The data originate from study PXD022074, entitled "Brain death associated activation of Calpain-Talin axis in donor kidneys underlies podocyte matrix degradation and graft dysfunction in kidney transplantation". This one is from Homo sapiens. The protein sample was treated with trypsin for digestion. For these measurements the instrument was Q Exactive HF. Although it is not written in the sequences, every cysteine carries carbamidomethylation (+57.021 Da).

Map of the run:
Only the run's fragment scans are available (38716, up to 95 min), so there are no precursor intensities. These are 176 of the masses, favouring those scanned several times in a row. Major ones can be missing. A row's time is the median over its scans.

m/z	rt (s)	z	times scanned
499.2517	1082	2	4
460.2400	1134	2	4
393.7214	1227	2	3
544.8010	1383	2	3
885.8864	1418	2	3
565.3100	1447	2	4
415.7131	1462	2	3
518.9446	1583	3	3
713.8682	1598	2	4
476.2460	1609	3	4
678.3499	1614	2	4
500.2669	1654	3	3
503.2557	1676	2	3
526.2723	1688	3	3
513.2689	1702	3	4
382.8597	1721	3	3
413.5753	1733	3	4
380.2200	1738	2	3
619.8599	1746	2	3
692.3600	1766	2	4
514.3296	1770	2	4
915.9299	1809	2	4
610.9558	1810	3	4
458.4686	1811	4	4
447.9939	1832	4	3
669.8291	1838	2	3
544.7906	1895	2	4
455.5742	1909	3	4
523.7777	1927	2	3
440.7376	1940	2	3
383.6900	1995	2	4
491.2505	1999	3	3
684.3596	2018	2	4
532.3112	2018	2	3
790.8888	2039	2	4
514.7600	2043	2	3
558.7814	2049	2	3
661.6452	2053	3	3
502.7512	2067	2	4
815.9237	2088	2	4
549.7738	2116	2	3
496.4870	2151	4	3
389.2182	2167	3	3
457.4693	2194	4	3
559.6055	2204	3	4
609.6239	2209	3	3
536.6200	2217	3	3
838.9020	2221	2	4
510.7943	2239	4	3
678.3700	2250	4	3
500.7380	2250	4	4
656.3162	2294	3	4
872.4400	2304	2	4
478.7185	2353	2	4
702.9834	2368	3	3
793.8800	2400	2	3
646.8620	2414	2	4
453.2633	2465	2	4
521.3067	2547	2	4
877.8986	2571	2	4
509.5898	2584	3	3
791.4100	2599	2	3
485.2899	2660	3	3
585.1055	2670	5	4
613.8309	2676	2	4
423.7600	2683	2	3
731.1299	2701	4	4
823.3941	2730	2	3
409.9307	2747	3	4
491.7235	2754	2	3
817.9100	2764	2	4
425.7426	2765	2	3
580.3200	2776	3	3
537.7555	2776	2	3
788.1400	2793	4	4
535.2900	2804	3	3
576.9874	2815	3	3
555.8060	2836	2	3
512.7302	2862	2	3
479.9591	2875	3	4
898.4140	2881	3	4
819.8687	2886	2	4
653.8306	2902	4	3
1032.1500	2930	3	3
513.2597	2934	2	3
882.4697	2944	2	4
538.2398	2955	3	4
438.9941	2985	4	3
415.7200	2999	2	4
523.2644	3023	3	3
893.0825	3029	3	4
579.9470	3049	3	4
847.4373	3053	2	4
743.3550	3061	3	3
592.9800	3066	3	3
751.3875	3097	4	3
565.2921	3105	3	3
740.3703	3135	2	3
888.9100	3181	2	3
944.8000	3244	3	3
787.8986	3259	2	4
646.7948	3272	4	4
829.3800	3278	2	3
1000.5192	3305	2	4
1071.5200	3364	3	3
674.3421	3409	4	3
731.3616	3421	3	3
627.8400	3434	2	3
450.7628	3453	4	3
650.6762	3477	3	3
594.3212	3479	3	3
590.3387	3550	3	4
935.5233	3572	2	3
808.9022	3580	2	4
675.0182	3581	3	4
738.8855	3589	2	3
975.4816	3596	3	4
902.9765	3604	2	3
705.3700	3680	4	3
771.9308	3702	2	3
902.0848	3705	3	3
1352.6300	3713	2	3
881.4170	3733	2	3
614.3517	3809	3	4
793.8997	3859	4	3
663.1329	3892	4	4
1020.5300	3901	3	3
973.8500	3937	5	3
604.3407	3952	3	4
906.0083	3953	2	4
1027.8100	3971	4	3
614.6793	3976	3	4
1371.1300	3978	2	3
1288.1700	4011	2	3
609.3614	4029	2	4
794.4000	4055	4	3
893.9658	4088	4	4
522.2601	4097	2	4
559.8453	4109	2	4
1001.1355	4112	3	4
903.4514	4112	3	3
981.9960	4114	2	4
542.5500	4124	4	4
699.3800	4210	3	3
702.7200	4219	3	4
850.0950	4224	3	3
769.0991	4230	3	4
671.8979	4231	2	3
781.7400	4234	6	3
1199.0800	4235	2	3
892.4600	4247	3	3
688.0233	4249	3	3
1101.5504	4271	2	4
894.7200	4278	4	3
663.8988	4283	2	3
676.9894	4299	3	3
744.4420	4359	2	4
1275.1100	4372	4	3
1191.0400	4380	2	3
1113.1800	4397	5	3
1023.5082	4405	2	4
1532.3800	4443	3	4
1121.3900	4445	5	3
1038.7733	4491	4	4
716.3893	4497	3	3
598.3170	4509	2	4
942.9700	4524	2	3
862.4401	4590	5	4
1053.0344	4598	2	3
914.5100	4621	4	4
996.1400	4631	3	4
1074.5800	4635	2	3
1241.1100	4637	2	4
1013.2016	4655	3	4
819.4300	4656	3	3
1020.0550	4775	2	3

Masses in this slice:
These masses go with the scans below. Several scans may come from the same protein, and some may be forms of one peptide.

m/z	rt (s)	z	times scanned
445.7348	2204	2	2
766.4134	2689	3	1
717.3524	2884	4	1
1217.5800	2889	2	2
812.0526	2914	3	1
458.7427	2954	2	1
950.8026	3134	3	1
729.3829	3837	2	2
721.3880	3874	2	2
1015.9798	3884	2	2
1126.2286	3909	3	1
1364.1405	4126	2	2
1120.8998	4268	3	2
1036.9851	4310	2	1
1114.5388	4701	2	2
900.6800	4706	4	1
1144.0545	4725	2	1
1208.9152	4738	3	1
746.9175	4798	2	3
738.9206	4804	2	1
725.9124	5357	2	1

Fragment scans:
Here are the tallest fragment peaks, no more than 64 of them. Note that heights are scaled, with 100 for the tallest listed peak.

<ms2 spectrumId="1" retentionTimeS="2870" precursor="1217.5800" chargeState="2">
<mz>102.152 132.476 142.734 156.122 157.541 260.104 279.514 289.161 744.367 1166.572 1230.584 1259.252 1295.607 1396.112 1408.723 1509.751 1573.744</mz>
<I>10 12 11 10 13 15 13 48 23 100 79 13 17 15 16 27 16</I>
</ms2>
Candidates, best first:
1. VCKDMNLTLEPEIM(ox)PAATDNR (probable, 90%)
Protein: Aminoacylase-1 (ACY1, Q03154)
Assignments:
289.16 → y2
744.37 → y7
1230.58 → y11
1573.74 → y14
260.10 → b2
1166.57 → y11-CH4SO
1509.75 → y14-CH4SO

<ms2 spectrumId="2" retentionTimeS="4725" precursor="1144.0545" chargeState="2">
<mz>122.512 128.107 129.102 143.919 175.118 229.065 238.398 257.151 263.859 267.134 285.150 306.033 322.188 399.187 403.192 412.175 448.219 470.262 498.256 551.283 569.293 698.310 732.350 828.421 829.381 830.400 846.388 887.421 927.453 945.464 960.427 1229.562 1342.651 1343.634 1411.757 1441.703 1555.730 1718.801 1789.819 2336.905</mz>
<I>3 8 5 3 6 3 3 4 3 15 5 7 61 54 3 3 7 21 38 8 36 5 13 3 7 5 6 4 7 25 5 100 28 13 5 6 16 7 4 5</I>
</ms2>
Candidates, best first:
1. (ac)-LEGGVAYNVIPATMSASFDFR (probable, 90%)
Protein: Aminoacylase-1 (ACY1, Q03154)
Assignments:
175.12 → y1
322.19 → y2
829.38 → y7
960.43 → y8
1229.56 → y11
1342.65 → y12
1441.70 → y13
1555.73 → y14
1718.80 → y15
285.15 → b2
399.19 → b4
498.26 → b5
569.29 → b6
732.35 → b7
846.39 → b8
945.46 → b9
267.13 → b2-H2O
551.28 → b6-H2O
927.45 → b9-H2O
128.11 → a1
257.15 → a2
470.26 → a5
448.22 → int(VAYN)

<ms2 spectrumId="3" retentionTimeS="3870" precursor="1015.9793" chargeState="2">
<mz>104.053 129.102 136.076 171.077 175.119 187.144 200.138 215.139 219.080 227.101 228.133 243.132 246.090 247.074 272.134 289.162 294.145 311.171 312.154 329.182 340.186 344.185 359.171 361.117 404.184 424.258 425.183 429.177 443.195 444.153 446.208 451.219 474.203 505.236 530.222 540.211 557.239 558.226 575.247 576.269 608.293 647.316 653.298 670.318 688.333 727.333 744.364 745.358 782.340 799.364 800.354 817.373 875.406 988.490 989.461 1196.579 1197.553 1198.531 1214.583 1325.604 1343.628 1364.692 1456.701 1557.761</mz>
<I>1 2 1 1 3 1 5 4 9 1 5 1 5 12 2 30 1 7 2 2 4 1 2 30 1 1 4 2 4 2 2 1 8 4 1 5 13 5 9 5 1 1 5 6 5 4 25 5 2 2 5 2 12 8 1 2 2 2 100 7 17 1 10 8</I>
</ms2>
Candidates, best first:
1. DMNLTLEPEIMPAATDNR (secure, 99%)
Protein: Aminoacylase-1 (ACY1, Q03154)
Assignments:
175.12 → y1
289.16 → y2
404.18 → y3
505.24 → y4
576.27 → y5
647.32 → y6
744.36 → y7
875.41 → y8
988.49 → y9
1214.58 → y11
1343.63 → y12
1456.70 → y13
1557.76 → y14
247.07 → b2
361.12 → b3
474.20 → b4
575.25 → b5
688.33 → b6
817.37 → b7
272.13 → y2-NH3
727.33 → y7-NH3
1196.58 → y11-H2O
1197.55 → y11-NH3
1325.60 → y12-H2O
557.24 → b5-H2O
558.23 → b5-NH3
670.32 → b6-H2O
799.36 → b7-H2O
800.35 → b7-NH3
219.08 → a2
446.21 → a4
187.14 → int(LT-CO)
200.14 → int(NL-CO)
215.14 → int(LT)
227.10 → int(EP)
228.13 → int(NL)
243.13 → int(LE)
246.09 → int(MN)
311.17 → int(NLT-H2O)
329.18 → int(NLT)
340.19 → int(LEP)
359.17 → int(MNL)
104.05 → Imm-M

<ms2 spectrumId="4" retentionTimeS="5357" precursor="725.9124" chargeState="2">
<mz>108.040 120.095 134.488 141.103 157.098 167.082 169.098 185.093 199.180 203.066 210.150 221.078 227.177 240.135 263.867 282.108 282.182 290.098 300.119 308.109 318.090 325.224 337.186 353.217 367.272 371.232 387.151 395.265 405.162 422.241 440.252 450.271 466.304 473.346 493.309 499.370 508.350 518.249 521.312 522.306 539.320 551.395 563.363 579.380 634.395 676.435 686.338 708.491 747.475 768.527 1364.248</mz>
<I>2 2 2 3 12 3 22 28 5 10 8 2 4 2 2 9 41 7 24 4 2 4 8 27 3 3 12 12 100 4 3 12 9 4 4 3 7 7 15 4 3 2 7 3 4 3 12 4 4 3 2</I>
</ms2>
Candidates, best first:
1. LLPALASVPALPSDS (secure, 99%)
Protein: Aminoacylase-1 (ACY1, Q03154)
Assignments:
221.08 → y2
308.11 → y3
405.16 → y4
518.25 → y5
686.34 → y7
227.18 → b2
395.27 → b4
508.35 → b5
579.38 → b6
203.07 → y2-H2O
290.10 → y3-H2O
387.15 → y4-H2O
747.48 → b8-H2O
199.18 → a2
367.27 → a4
551.40 → a6
282.11 → int(PSD-H2O)
282.18 → int(LPA)
300.12 → int(PSD)
353.22 → int(PALA)
371.23 → int(LASV)
440.25 → int(PALAS)
539.32 → int(PALASV)

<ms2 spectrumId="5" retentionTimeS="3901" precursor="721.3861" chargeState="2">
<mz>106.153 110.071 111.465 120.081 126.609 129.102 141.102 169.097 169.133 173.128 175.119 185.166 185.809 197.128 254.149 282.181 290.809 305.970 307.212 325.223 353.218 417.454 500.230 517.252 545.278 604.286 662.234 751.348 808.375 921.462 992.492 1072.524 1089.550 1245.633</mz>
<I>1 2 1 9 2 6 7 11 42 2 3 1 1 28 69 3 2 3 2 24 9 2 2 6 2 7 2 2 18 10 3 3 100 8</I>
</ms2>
Candidates, best first:
1. (+26)-AVGVPALGFSPMNR (probable, 85%)
Protein: Aminoacylase-1 (ACY1, Q03154)
Assignments:
175.12 → y1
517.25 → y4
604.29 → y5
751.35 → y6
808.38 → y7
921.46 → y8
992.49 → y9
1089.55 → y10
545.28 → y10 2+
1245.63 → y12
197.13 → b2
254.15 → b3
353.22 → b4
500.23 → y4-NH3
1072.52 → y10-NH3
169.13 → a2
325.22 → a4
141.10 → int(PA-CO)
169.10 → int(PA)
282.18 → int(PAL)
120.08 → Imm-F

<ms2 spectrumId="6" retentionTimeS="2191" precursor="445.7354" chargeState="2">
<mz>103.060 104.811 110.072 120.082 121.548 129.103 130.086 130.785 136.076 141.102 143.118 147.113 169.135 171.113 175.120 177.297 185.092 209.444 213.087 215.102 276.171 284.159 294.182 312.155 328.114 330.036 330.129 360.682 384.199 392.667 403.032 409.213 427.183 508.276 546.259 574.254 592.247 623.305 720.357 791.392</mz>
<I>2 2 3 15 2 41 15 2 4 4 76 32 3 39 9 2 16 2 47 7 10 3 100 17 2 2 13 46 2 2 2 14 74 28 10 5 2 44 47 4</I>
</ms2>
Candidates, best first:
1. VAPDVDFK (secure, 99%)
Protein: Aminoacylase-1 (ACY1, Q03154)
Assignments:
147.11 → y1
294.18 → y2
508.28 → y4
623.31 → y5
312.16 → y5 2+
720.36 → y6
360.68 → y6 2+
791.39 → y7
171.11 → b2
129.10 → y1-H2O
130.09 → y1-NH3
276.17 → y2-H2O
143.12 → a2
185.09 → int(PD-CO)
213.09 → int(PD)
215.10 → int(DV)
330.13 → int(DVD)
427.18 → int(PDVD)
574.25 → int(PDVDF)
120.08 → Imm-F

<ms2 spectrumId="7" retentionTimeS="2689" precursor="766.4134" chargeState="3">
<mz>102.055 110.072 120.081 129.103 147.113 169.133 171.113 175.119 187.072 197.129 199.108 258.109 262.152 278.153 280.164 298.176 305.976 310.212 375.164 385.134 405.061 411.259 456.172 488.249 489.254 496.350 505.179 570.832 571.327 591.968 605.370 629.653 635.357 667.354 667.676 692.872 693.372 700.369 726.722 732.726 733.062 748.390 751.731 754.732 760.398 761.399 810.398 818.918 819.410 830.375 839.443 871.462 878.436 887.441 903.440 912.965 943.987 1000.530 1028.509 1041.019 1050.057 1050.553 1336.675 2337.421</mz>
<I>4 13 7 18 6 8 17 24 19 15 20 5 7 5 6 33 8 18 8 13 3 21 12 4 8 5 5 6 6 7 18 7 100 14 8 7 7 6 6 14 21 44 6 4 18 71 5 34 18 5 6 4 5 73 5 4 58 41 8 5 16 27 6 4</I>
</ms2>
Candidates, best first:
1. TPVLLHDHDERLHEAVFLR (secure, 99%)
Protein: Aminoacylase-1 (ACY1, Q03154)
Assignments:
175.12 → y1
605.37 → y5
871.46 → y7
570.83 → y9 2+
635.36 → y10 2+
692.87 → y11 2+
761.40 → y12 2+
818.92 → y13 2+
887.44 → y14 2+
943.99 → y15 2+
1000.53 → y16 2+
667.35 → y16 3+
1050.06 → y17 2+
732.73 → y18 3+
199.11 → b2
298.18 → b3
411.26 → b4
1028.51 → b9
810.40 → y13-NH3 2+
878.44 → y14-H2O 2+
280.16 → b3-H2O
171.11 → a2
760.40 → prec-H2O 3+
169.13 → int(PV-CO)
197.13 → int(PV)
310.21 → int(PVL)
505.18 → int(HDHD)
102.06 → Imm-E
110.07 → Imm-H
120.08 → Imm-F
693.37 → y11 2+ 13C
733.06 → y18 3+ 13C
1050.55 → y17 2+ 13C

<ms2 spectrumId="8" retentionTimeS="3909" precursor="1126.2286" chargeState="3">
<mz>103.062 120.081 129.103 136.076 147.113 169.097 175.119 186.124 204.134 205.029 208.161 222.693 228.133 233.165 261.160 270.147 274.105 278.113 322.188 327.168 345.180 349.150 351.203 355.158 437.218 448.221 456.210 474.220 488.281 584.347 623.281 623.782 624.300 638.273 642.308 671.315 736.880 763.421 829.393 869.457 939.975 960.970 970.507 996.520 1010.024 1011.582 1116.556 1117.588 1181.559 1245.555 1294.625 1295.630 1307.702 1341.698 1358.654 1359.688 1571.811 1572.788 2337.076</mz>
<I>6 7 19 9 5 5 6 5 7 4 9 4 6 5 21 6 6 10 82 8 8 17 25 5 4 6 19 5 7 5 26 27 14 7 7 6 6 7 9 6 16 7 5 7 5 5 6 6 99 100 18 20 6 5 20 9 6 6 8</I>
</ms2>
Compared with scan 2, this peptide measures about 1089.57 Da heavier. Shared peaks include that scan's y1, y2 and y7.
Candidates, best first:
1. EGSVTSVNLTKLEGGVAYNVIPATM(ox)SASFDFR (probable, 90%)
Protein: Aminoacylase-1 (ACY1, Q03154)
Assignments:
175.12 → y1
322.19 → y2
437.22 → y3
671.32 → y5
829.39 → y7
1245.56 → y11
623.28 → y11 2+
1358.65 → y12
274.11 → b3
474.22 → b5
736.88 → b15 2+
1571.81 → b16
1010.02 → b20 2+
1181.56 → y11-CH4SO
355.16 → b4-H2O
456.21 → b5-H2O
642.31 → b7-H2O
1341.70 → b13-NH3
169.10 → int(PA)
228.13 → int(NL)
270.15 → int(PAT)
278.11 → int(YN)
349.15 → int(AYN)
448.22 → int(VAYN)
120.08 → Imm-F
136.08 → Imm-Y
623.78 → y11 2+ 13C

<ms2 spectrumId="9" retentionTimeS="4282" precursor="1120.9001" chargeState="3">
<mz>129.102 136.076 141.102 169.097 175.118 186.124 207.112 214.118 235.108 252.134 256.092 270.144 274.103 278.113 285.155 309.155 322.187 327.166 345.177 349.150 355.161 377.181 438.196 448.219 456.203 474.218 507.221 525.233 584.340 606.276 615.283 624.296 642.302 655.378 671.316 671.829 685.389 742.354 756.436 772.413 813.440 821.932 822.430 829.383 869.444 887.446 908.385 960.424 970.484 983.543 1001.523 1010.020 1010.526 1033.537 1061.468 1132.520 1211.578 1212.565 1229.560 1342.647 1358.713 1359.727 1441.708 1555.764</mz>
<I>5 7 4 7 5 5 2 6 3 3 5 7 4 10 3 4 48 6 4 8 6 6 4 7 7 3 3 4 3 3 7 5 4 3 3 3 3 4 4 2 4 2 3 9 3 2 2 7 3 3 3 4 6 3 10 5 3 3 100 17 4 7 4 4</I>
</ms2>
Relative to scan 8, this peptide measures about 15.99 Da lighter. The peaks in common include scan 8's b3, b5, b20 2+, y1, y2, y5 and y7. Shifted by that mass, divided by the ion's charge: that scan's y11 to 1229.56, y11 2+ to 615.28, y12 to 1342.65.
Candidates, best first:
1. EGSVTSVNLTKLEGGVAYNVIPATMSASFDFR (secure, 99%)
Protein: Aminoacylase-1 (ACY1, Q03154)
Assignments:
175.12 → y1
322.19 → y2
671.32 → y5
742.35 → y6
829.38 → y7
960.42 → y8
1061.47 → y9
1132.52 → y10
1229.56 → y11
615.28 → y11 2+
1342.65 → y12
671.83 → y12 2+
1441.71 → y13
1555.76 → y14
274.10 → b3
474.22 → b5
887.45 → b9
1358.71 → b13
821.93 → b17 2+
1010.02 → b20 2+
606.28 → y11-H2O 2+
256.09 → b3-H2O
355.16 → b4-H2O
456.20 → b5-H2O
642.30 → b7-H2O
869.44 → b9-H2O
970.48 → b10-H2O
141.10 → int(PA-CO)
169.10 → int(PA)
186.12 → int(VN-CO)
207.11 → int(AY-CO)
214.12 → int(VN)
235.11 → int(AY)
252.13 → int(PAT-H2O)
270.14 → int(PAT)
278.11 → int(YN)
285.16 → int(GGVA)
345.18 → int(GSVT)
349.15 → int(AYN)
377.18 → int(YNV)
448.22 → int(VAYN)
136.08 → Imm-Y
822.43 → b17 2+ 13C
1010.53 → b20 2+ 13C
1359.73 → b13 13C

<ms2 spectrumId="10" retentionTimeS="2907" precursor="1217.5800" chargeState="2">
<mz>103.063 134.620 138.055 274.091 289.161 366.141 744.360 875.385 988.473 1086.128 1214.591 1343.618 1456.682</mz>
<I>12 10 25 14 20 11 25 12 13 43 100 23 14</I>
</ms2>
Compared with scan 3, this peptide measures about 403.20 Da heavier. The peaks in common include that scan's y2, y7, y8, y9, y11, y12 and y13.
Candidates, best first:
1. VCKDM(ox)NLTLEPEIMPAATDNR (probable, 90%)
Protein: Aminoacylase-1 (ACY1, Q03154)
Assignments:
289.16 → y2
744.36 → y7
875.39 → y8
988.47 → y9
1214.59 → y11
1343.62 → y12
1456.68 → y13

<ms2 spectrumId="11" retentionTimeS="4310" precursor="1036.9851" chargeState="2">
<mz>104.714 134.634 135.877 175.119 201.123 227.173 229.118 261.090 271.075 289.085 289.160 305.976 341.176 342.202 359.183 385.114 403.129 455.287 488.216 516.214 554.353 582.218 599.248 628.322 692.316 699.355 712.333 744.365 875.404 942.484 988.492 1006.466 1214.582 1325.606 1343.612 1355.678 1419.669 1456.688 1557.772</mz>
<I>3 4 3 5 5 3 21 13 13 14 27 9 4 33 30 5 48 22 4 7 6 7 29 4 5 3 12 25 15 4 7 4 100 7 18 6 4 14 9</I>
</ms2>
Compared with scan 3, this peptide measures about 42.01 Da heavier. Recurring here: that scan's y1, y2, y7, y8, y9, y11, y12 and y14. Moved by the same mass: that scan's b2 to 289.09, b3 to 403.13, b4 to 516.21.
Candidates, best first:
1. (ac)-DMNLTLEPEIMPAATDNR (probable, 85%)
Protein: Aminoacylase-1 (ACY1, Q03154)
Assignments:
175.12 → y1
289.16 → y2
744.37 → y7
875.40 → y8
988.49 → y9
1214.58 → y11
1343.61 → y12
1557.77 → y14
289.09 → b2
403.13 → b3
516.21 → b4
488.22 → y4-NH3
1325.61 → y12-H2O
271.08 → b2-H2O
385.11 → b3-H2O
599.25 → b5-H2O
712.33 → b6-H2O
261.09 → a2

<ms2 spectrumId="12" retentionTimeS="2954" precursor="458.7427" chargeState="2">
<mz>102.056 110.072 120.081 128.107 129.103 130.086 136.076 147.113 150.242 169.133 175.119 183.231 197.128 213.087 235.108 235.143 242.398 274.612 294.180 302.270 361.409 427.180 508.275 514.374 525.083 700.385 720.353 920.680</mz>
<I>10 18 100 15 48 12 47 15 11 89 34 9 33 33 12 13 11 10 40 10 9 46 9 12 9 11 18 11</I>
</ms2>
Relative to scan 6, the neutral mass is about 26.01 Da heavier. Shared peaks include scan 6's y1 and y6. Moved by the same mass: that scan's b2 to 197.13.
Candidates, best first:
1. (+26)-VAPDVDFK (probable, 85%)
Protein: Aminoacylase-1 (ACY1, Q03154)
Assignments:
147.11 → y1
720.35 → y6
197.13 → b2
294.18 → b3
508.28 → b5
129.10 → y1-H2O
130.09 → y1-NH3
169.13 → a2
213.09 → int(PD)
427.18 → int(PDVD)
120.08 → Imm-F

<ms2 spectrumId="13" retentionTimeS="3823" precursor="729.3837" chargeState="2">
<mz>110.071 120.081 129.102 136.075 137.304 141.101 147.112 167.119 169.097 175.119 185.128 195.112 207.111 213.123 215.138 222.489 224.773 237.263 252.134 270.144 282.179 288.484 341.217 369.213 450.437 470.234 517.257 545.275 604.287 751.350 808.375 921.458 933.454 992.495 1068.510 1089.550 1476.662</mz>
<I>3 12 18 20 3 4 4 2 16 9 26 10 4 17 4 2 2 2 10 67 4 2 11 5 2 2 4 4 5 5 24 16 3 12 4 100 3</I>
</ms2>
Against scan 5, the neutral mass is about 16.00 Da heavier. Recurring here: scan 5's y4, y5, y6, y7, y8, y9, y10 and y10 2+. Shifted by that mass: that scan's b2 to 213.12, b3 to 270.14, b4 to 369.21.
Candidates, best first:
1. (ac)-AVGVPALGFSPMNR (probable, 85%)
Protein: Aminoacylase-1 (ACY1, Q03154)
Assignments:
175.12 → y1
517.26 → y4
604.29 → y5
751.35 → y6
808.38 → y7
921.46 → y8
992.50 → y9
1089.55 → y10
545.28 → y10 2+
213.12 → b2
270.14 → b3
369.21 → b4
195.11 → b2-H2O
252.13 → b3-H2O
185.13 → a2
341.22 → a4
141.10 → int(PA-CO)
169.10 → int(PA)
282.18 → int(PAL)
120.08 → Imm-F

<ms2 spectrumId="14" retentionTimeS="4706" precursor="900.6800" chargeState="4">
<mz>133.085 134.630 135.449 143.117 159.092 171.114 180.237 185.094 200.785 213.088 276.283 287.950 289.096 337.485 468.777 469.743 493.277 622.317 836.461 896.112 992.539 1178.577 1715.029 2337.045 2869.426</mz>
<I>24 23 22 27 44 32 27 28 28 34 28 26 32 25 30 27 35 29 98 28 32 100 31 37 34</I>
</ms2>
Candidates, best first:
1. VAPDVDFKAFEEQLQSWCQAAGEGVTLEFAQK picked at isotope +1 (outside chance, 30%)
2. VAPDVDFKAFEEQLQ(deam)SWCQAAGEGVTLEFAQK (outside chance, 10%)
3. VAPDVDFKAFEEQLQSWCQ(deam)AAGEGVTLEFAQK (outside chance, 10%)
4. VAPDVDFKAFEEQ(deam)LQSWCQAAGEGVTLEFAQK (outside chance, 10%)
Either deamidation, or the instrument picked a heavier isotope.
Protein: Aminoacylase-1 (ACY1, Q03154), if the peptide is right
Assignments (first sequence):
493.28 → y4
622.32 → y5
836.46 → y7
992.54 → y9
171.11 → b2
143.12 → a2
159.09 → Imm-W

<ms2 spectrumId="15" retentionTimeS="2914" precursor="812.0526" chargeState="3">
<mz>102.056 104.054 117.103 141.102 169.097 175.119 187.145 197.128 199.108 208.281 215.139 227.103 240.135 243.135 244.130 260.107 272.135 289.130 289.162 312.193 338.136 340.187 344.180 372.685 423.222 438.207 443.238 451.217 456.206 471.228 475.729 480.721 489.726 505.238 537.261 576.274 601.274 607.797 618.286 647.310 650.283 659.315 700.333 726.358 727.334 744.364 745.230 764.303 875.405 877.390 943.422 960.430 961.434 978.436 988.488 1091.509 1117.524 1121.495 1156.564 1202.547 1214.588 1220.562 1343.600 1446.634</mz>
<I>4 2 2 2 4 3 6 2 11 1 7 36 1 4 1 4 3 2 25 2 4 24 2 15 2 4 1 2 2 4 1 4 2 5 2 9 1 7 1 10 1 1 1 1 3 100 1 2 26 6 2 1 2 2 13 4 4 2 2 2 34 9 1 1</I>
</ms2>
Same neutral mass as scan 1, in a different charge state. A modification may sit on another residue here, which would move the fragments between the two sites. Shared peaks include that scan's b2, y2 and y7.
Candidates, best first:
1. VCKDM(ox)NLTLEPEIMPAATDNR (secure, 99%)
Protein: Aminoacylase-1 (ACY1, Q03154)
Assignments:
175.12 → y1
289.16 → y2
505.24 → y4
576.27 → y5
647.31 → y6
744.36 → y7
372.69 → y7 2+
875.41 → y8
438.21 → y8 2+
988.49 → y9
1117.52 → y10
1214.59 → y11
607.80 → y11 2+
260.11 → b2
764.30 → b6
877.39 → b7
978.44 → b8
489.73 → b8 2+
1091.51 → b9
1220.56 → b10
659.32 → b11 2+
272.14 → y2-NH3
726.36 → y7-H2O
727.33 → y7-NH3
960.43 → b8-H2O
480.72 → b8-H2O 2+
537.26 → b9-H2O 2+
1156.56 → b10-CH4SO
1202.55 → b10-H2O
1121.50 → b20-H2O 2+
141.10 → int(PA-CO)
169.10 → int(PA)
187.15 → int(LT-CO)
197.13 → int(LT-H2O)
199.11 → int(EP-CO)
215.14 → int(LT)
227.10 → int(EP)
240.14 → int(PAA)
243.14 → int(LE)
244.13 → int(KD)
340.19 → int(LEP)
344.18 → int(TLE)
456.21 → int(PAATD)
471.23 → int(PEIM)
102.06 → Imm-E
104.05 → Imm-M
961.43 → b8-H2O 13C

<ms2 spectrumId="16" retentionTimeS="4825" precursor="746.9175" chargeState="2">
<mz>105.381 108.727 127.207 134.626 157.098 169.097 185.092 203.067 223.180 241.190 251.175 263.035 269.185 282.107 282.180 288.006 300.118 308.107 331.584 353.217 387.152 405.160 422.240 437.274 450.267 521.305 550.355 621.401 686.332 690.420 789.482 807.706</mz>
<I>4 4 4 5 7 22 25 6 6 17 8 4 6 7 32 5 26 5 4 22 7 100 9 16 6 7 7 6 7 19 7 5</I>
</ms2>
Compared with scan 4, the neutral mass is about 42.01 Da heavier. Recurring here: that scan's y3, y4 and y7. Shifted by that mass: that scan's b2 to 269.19, b4 to 437.27, b5 to 550.36.
Candidates, best first:
1. (ac)-LLPALASVPALPSDS (probable, 85%)
Protein: Aminoacylase-1 (ACY1, Q03154)
Assignments:
308.11 → y3
405.16 → y4
686.33 → y7
269.19 → b2
437.27 → b4
550.36 → b5
203.07 → y2-H2O
387.15 → y4-H2O
251.18 → b2-H2O
690.42 → b7-H2O
789.48 → b8-H2O
241.19 → a2
157.10 → int(PS-CO)
169.10 → int(PA)
185.09 → int(PS)
282.11 → int(PSD-H2O)
282.18 → int(LPA)
300.12 → int(PSD)
353.22 → int(PALA)

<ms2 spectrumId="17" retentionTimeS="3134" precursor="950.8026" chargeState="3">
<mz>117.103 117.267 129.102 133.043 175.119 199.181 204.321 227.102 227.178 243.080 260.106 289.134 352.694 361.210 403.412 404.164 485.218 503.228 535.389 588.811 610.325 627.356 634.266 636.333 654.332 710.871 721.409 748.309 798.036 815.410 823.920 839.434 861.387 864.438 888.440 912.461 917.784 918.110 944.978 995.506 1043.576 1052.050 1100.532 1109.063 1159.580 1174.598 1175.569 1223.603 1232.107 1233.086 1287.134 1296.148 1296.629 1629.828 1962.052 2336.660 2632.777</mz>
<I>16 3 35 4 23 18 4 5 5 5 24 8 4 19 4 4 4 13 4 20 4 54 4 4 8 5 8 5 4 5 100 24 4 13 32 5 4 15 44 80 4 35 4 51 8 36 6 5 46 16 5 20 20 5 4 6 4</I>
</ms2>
Candidates, best first:
1. VCKDMNLTLEPEIMPAATDNRYIR (secure, 99%)
Protein: Aminoacylase-1 (ACY1, Q03154)
Assignments:
175.12 → y1
721.41 → y5
361.21 → y5 2+
588.81 → y10 2+
654.33 → y11 2+
710.87 → y12 2+
823.92 → y14 2+
888.44 → y15 2+
944.98 → y16 2+
995.51 → y17 2+
1052.05 → y18 2+
1109.06 → y19 2+
1174.60 → y20 2+
1232.11 → y21 2+
1296.15 → y22 2+
864.44 → y22 3+
917.78 → y23 3+
260.11 → b2
503.23 → b4
634.27 → b5
748.31 → b6
861.39 → b7
352.69 → y5-NH3 2+
1159.58 → y10-NH3
1629.83 → y14-NH3
815.41 → y14-NH3 2+
1223.60 → y21-NH3 2+
1287.13 → y22-H2O 2+
485.22 → b4-H2O
227.10 → int(EP)
289.13 → int(CK)
133.04 → Imm-C(cam)

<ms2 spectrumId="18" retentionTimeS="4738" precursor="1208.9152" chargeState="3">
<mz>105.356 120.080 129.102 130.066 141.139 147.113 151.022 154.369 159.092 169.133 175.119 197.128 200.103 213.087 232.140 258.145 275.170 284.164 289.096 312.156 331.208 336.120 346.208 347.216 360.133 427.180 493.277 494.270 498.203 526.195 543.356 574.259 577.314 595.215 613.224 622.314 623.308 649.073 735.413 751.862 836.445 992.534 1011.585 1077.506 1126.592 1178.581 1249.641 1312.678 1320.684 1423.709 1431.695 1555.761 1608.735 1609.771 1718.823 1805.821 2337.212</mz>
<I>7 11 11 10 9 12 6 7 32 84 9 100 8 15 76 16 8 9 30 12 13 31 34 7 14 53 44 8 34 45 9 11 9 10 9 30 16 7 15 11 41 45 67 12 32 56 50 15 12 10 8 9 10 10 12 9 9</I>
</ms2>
Candidates, best first:
1. (+26)-VAPDVDFKAFEEQLQSWCQAAGEGVTLEFAQK (uncertain, 40%)
Protein: Aminoacylase-1 (ACY1, Q03154), if the peptide is right
Assignments:
147.11 → y1
275.17 → y2
346.21 → y3
493.28 → y4
622.31 → y5
735.41 → y6
836.45 → y7
992.53 → y9
1249.64 → y12
1320.68 → y13
197.13 → b2
623.31 → b6
751.86 → b13 2+
129.10 → y1-H2O
258.15 → y2-NH3
1431.70 → y14-NH3
169.13 → a2
200.10 → int(QA)
213.09 → int(PD)
289.10 → int(CQ)
312.16 → int(PDV)
360.13 → int(CQA)
427.18 → int(PDVD)
120.08 → Imm-F
159.09 → Imm-W

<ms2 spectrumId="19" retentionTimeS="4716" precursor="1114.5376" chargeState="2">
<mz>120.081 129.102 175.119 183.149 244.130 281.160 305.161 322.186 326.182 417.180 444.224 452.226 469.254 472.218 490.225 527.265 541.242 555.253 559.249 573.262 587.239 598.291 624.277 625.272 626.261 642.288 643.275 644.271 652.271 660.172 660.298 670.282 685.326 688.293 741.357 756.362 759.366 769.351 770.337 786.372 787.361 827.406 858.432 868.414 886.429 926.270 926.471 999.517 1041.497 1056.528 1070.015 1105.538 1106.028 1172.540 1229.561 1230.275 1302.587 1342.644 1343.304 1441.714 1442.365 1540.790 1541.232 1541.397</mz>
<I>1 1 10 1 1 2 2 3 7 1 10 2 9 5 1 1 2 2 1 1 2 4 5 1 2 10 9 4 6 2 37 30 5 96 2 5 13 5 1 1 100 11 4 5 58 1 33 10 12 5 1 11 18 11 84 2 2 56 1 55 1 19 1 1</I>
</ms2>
Candidates, best first:
1. LEGGVAYN(-nh3)VIPATMSASFDFR (outside chance, 35%)
Protein: Aminoacylase-1 (ACY1, Q03154), if the peptide is right
Assignments:
175.12 → y1
322.19 → y2
1229.56 → y11
1342.64 → y12
1441.71 → y13
787.36 → b8
886.43 → b9
999.52 → b10
305.16 → y2-NH3
769.35 → b8-H2O
770.34 → b8-NH3
868.41 → b9-H2O
759.37 → a8
858.43 → a9
1105.54 → prec-H2O 2+
1106.03 → prec-NH3 2+
120.08 → Imm-F

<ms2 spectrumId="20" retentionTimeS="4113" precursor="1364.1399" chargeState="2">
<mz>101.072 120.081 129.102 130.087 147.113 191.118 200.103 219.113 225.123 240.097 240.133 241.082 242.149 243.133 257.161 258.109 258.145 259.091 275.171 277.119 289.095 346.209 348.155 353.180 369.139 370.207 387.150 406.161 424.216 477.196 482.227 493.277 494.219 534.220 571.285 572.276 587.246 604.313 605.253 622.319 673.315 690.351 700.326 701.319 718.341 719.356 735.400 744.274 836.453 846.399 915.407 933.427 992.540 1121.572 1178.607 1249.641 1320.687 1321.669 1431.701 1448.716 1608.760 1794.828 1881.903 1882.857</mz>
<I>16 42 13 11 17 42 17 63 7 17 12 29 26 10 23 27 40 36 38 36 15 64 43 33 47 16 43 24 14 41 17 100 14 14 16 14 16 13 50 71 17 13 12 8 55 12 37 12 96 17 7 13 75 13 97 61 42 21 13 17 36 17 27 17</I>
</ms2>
Candidates, best first:
1. AFEEQLQSWCQAAGEGVTLEFAQK (secure, 99%)
Protein: Aminoacylase-1 (ACY1, Q03154)
Assignments:
147.11 → y1
275.17 → y2
346.21 → y3
493.28 → y4
622.32 → y5
735.40 → y6
836.45 → y7
992.54 → y9
1121.57 → y10
1178.61 → y11
1249.64 → y12
1320.69 → y13
1608.76 → y15
1794.83 → y16
1881.90 → y17
219.11 → b2
348.16 → b3
477.20 → b4
605.25 → b5
718.34 → b6
846.40 → b7
933.43 → b8
129.10 → y1-H2O
130.09 → y1-NH3
257.16 → y2-H2O
258.15 → y2-NH3
604.31 → y5-H2O
1431.70 → y14-NH3
587.25 → b5-H2O
700.33 → b6-H2O
701.32 → b6-NH3
915.41 → b8-H2O
191.12 → a2
200.10 → int(QA)
225.12 → int(LE-H2O)
240.10 → int(EQ-H2O)
241.08 → int(EE-H2O)
242.15 → int(QL)
243.13 → int(LE)
258.11 → int(EQ)
259.09 → int(EE)
277.12 → int(FE)
289.10 → int(CQ)
369.14 → int(EEQ-H2O)
370.21 → int(QLQ)
387.15 → int(EEQ)
406.16 → int(FEE)
534.22 → int(FEEQ)
101.07 → Imm-Q
120.08 → Imm-F

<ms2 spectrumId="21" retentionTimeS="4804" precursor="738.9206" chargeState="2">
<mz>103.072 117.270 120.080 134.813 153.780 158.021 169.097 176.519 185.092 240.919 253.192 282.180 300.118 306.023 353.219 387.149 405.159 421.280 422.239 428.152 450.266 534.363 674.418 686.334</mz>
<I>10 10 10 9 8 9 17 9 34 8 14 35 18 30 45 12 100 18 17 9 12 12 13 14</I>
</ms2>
Candidates, best first:
1. (+26)-LLPALASVPALPSDS (uncertain, 40%)
Protein: Aminoacylase-1 (ACY1, Q03154), if the peptide is right
Assignments:
405.16 → y4
686.33 → y7
253.19 → b2
421.28 → b4
534.36 → b5
387.15 → y4-H2O
674.42 → b7-H2O
282.18 → int(LPA)
300.12 → int(PSD)
353.22 → int(PALA)

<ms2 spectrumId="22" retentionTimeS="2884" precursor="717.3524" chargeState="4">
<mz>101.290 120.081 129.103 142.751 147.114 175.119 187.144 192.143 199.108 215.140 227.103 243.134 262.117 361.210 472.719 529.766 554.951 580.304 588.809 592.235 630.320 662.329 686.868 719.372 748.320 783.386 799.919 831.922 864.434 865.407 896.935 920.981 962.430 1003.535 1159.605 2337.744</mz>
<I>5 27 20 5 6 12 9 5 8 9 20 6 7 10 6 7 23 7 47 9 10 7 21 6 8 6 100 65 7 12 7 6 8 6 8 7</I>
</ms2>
Against scan 17, the neutral mass is about 15.99 Da heavier. The peaks in common include that scan's b6, y1, y5 2+ and y10 2+. Shifted by that mass, divided by the ion's charge: scan 17's y11 2+ to 662.33, y14 2+ to 831.92.
Candidates, best first:
1. VCKDMNLTLEPEIM(ox)PAATDNRYIR (probable, 90%)
Protein: Aminoacylase-1 (ACY1, Q03154)
Assignments:
175.12 → y1
361.21 → y5 2+
588.81 → y10 2+
662.33 → y11 2+
783.39 → y13 2+
831.92 → y14 2+
554.95 → y14 3+
748.32 → b6
962.43 → b8
1159.61 → y10-NH3
580.30 → y10-NH3 2+
799.92 → y14-CH4SO 2+
472.72 → b8-H2O 2+

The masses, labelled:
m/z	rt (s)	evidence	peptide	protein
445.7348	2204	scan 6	VAPDVDFK	ACY1
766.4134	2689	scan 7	TPVLLHDHDERLHEAVFLR	ACY1
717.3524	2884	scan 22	VCKDMNLTLEPEIM(ox)PAATDNRYIR	ACY1
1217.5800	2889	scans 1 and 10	VCKDM(ox)NLTLEPEIMPAATDNR	ACY1
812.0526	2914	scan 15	VCKDM(ox)NLTLEPEIMPAATDNR	ACY1
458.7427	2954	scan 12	(+26)-VAPDVDFK	ACY1
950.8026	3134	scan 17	VCKDMNLTLEPEIMPAATDNRYIR	ACY1
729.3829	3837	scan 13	(ac)-AVGVPALGFSPMNR	ACY1
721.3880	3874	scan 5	(+26)-AVGVPALGFSPMNR	ACY1
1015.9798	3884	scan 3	DMNLTLEPEIMPAATDNR	ACY1
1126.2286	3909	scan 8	EGSVTSVNLTKLEGGVAYNVIPATM(ox)SASFDFR	ACY1
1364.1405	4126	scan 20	AFEEQLQSWCQAAGEGVTLEFAQK	ACY1
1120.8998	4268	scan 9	EGSVTSVNLTKLEGGVAYNVIPATMSASFDFR	ACY1
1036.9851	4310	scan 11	(ac)-DMNLTLEPEIMPAATDNR	ACY1
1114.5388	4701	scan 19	LEGGVAYN(-nh3)VIPATMSASFDFR (only a guess)	ACY1, if the peptide is right
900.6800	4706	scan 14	VAPDVDFKAFEEQLQSWCQAAGEGVTLEFAQK picked at isotope +1 (only a guess)	ACY1, if the peptide is right
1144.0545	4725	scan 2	(ac)-LEGGVAYNVIPATMSASFDFR	ACY1
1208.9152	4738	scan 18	(+26)-VAPDVDFKAFEEQLQSWCQAAGEGVTLEFAQK (only a guess)	ACY1, if the peptide is right
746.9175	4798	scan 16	(ac)-LLPALASVPALPSDS	ACY1
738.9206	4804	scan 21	(+26)-LLPALASVPALPSDS (only a guess)	ACY1, if the peptide is right
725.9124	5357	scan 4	LLPALASVPALPSDS	ACY1

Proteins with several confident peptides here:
- Scans 1, 2, 3, 4, 5, 6, 7, 8, 9, 10, 11, 12, 13, 15, 16, 17, 20 and 22: 10 peptides of Aminoacylase-1 (ACY1, Q03154). These scans cover residues 245-308, 330-386 and 394-408 of its 408 residues. Scans 14, 18, 19 and 21 may belong here too.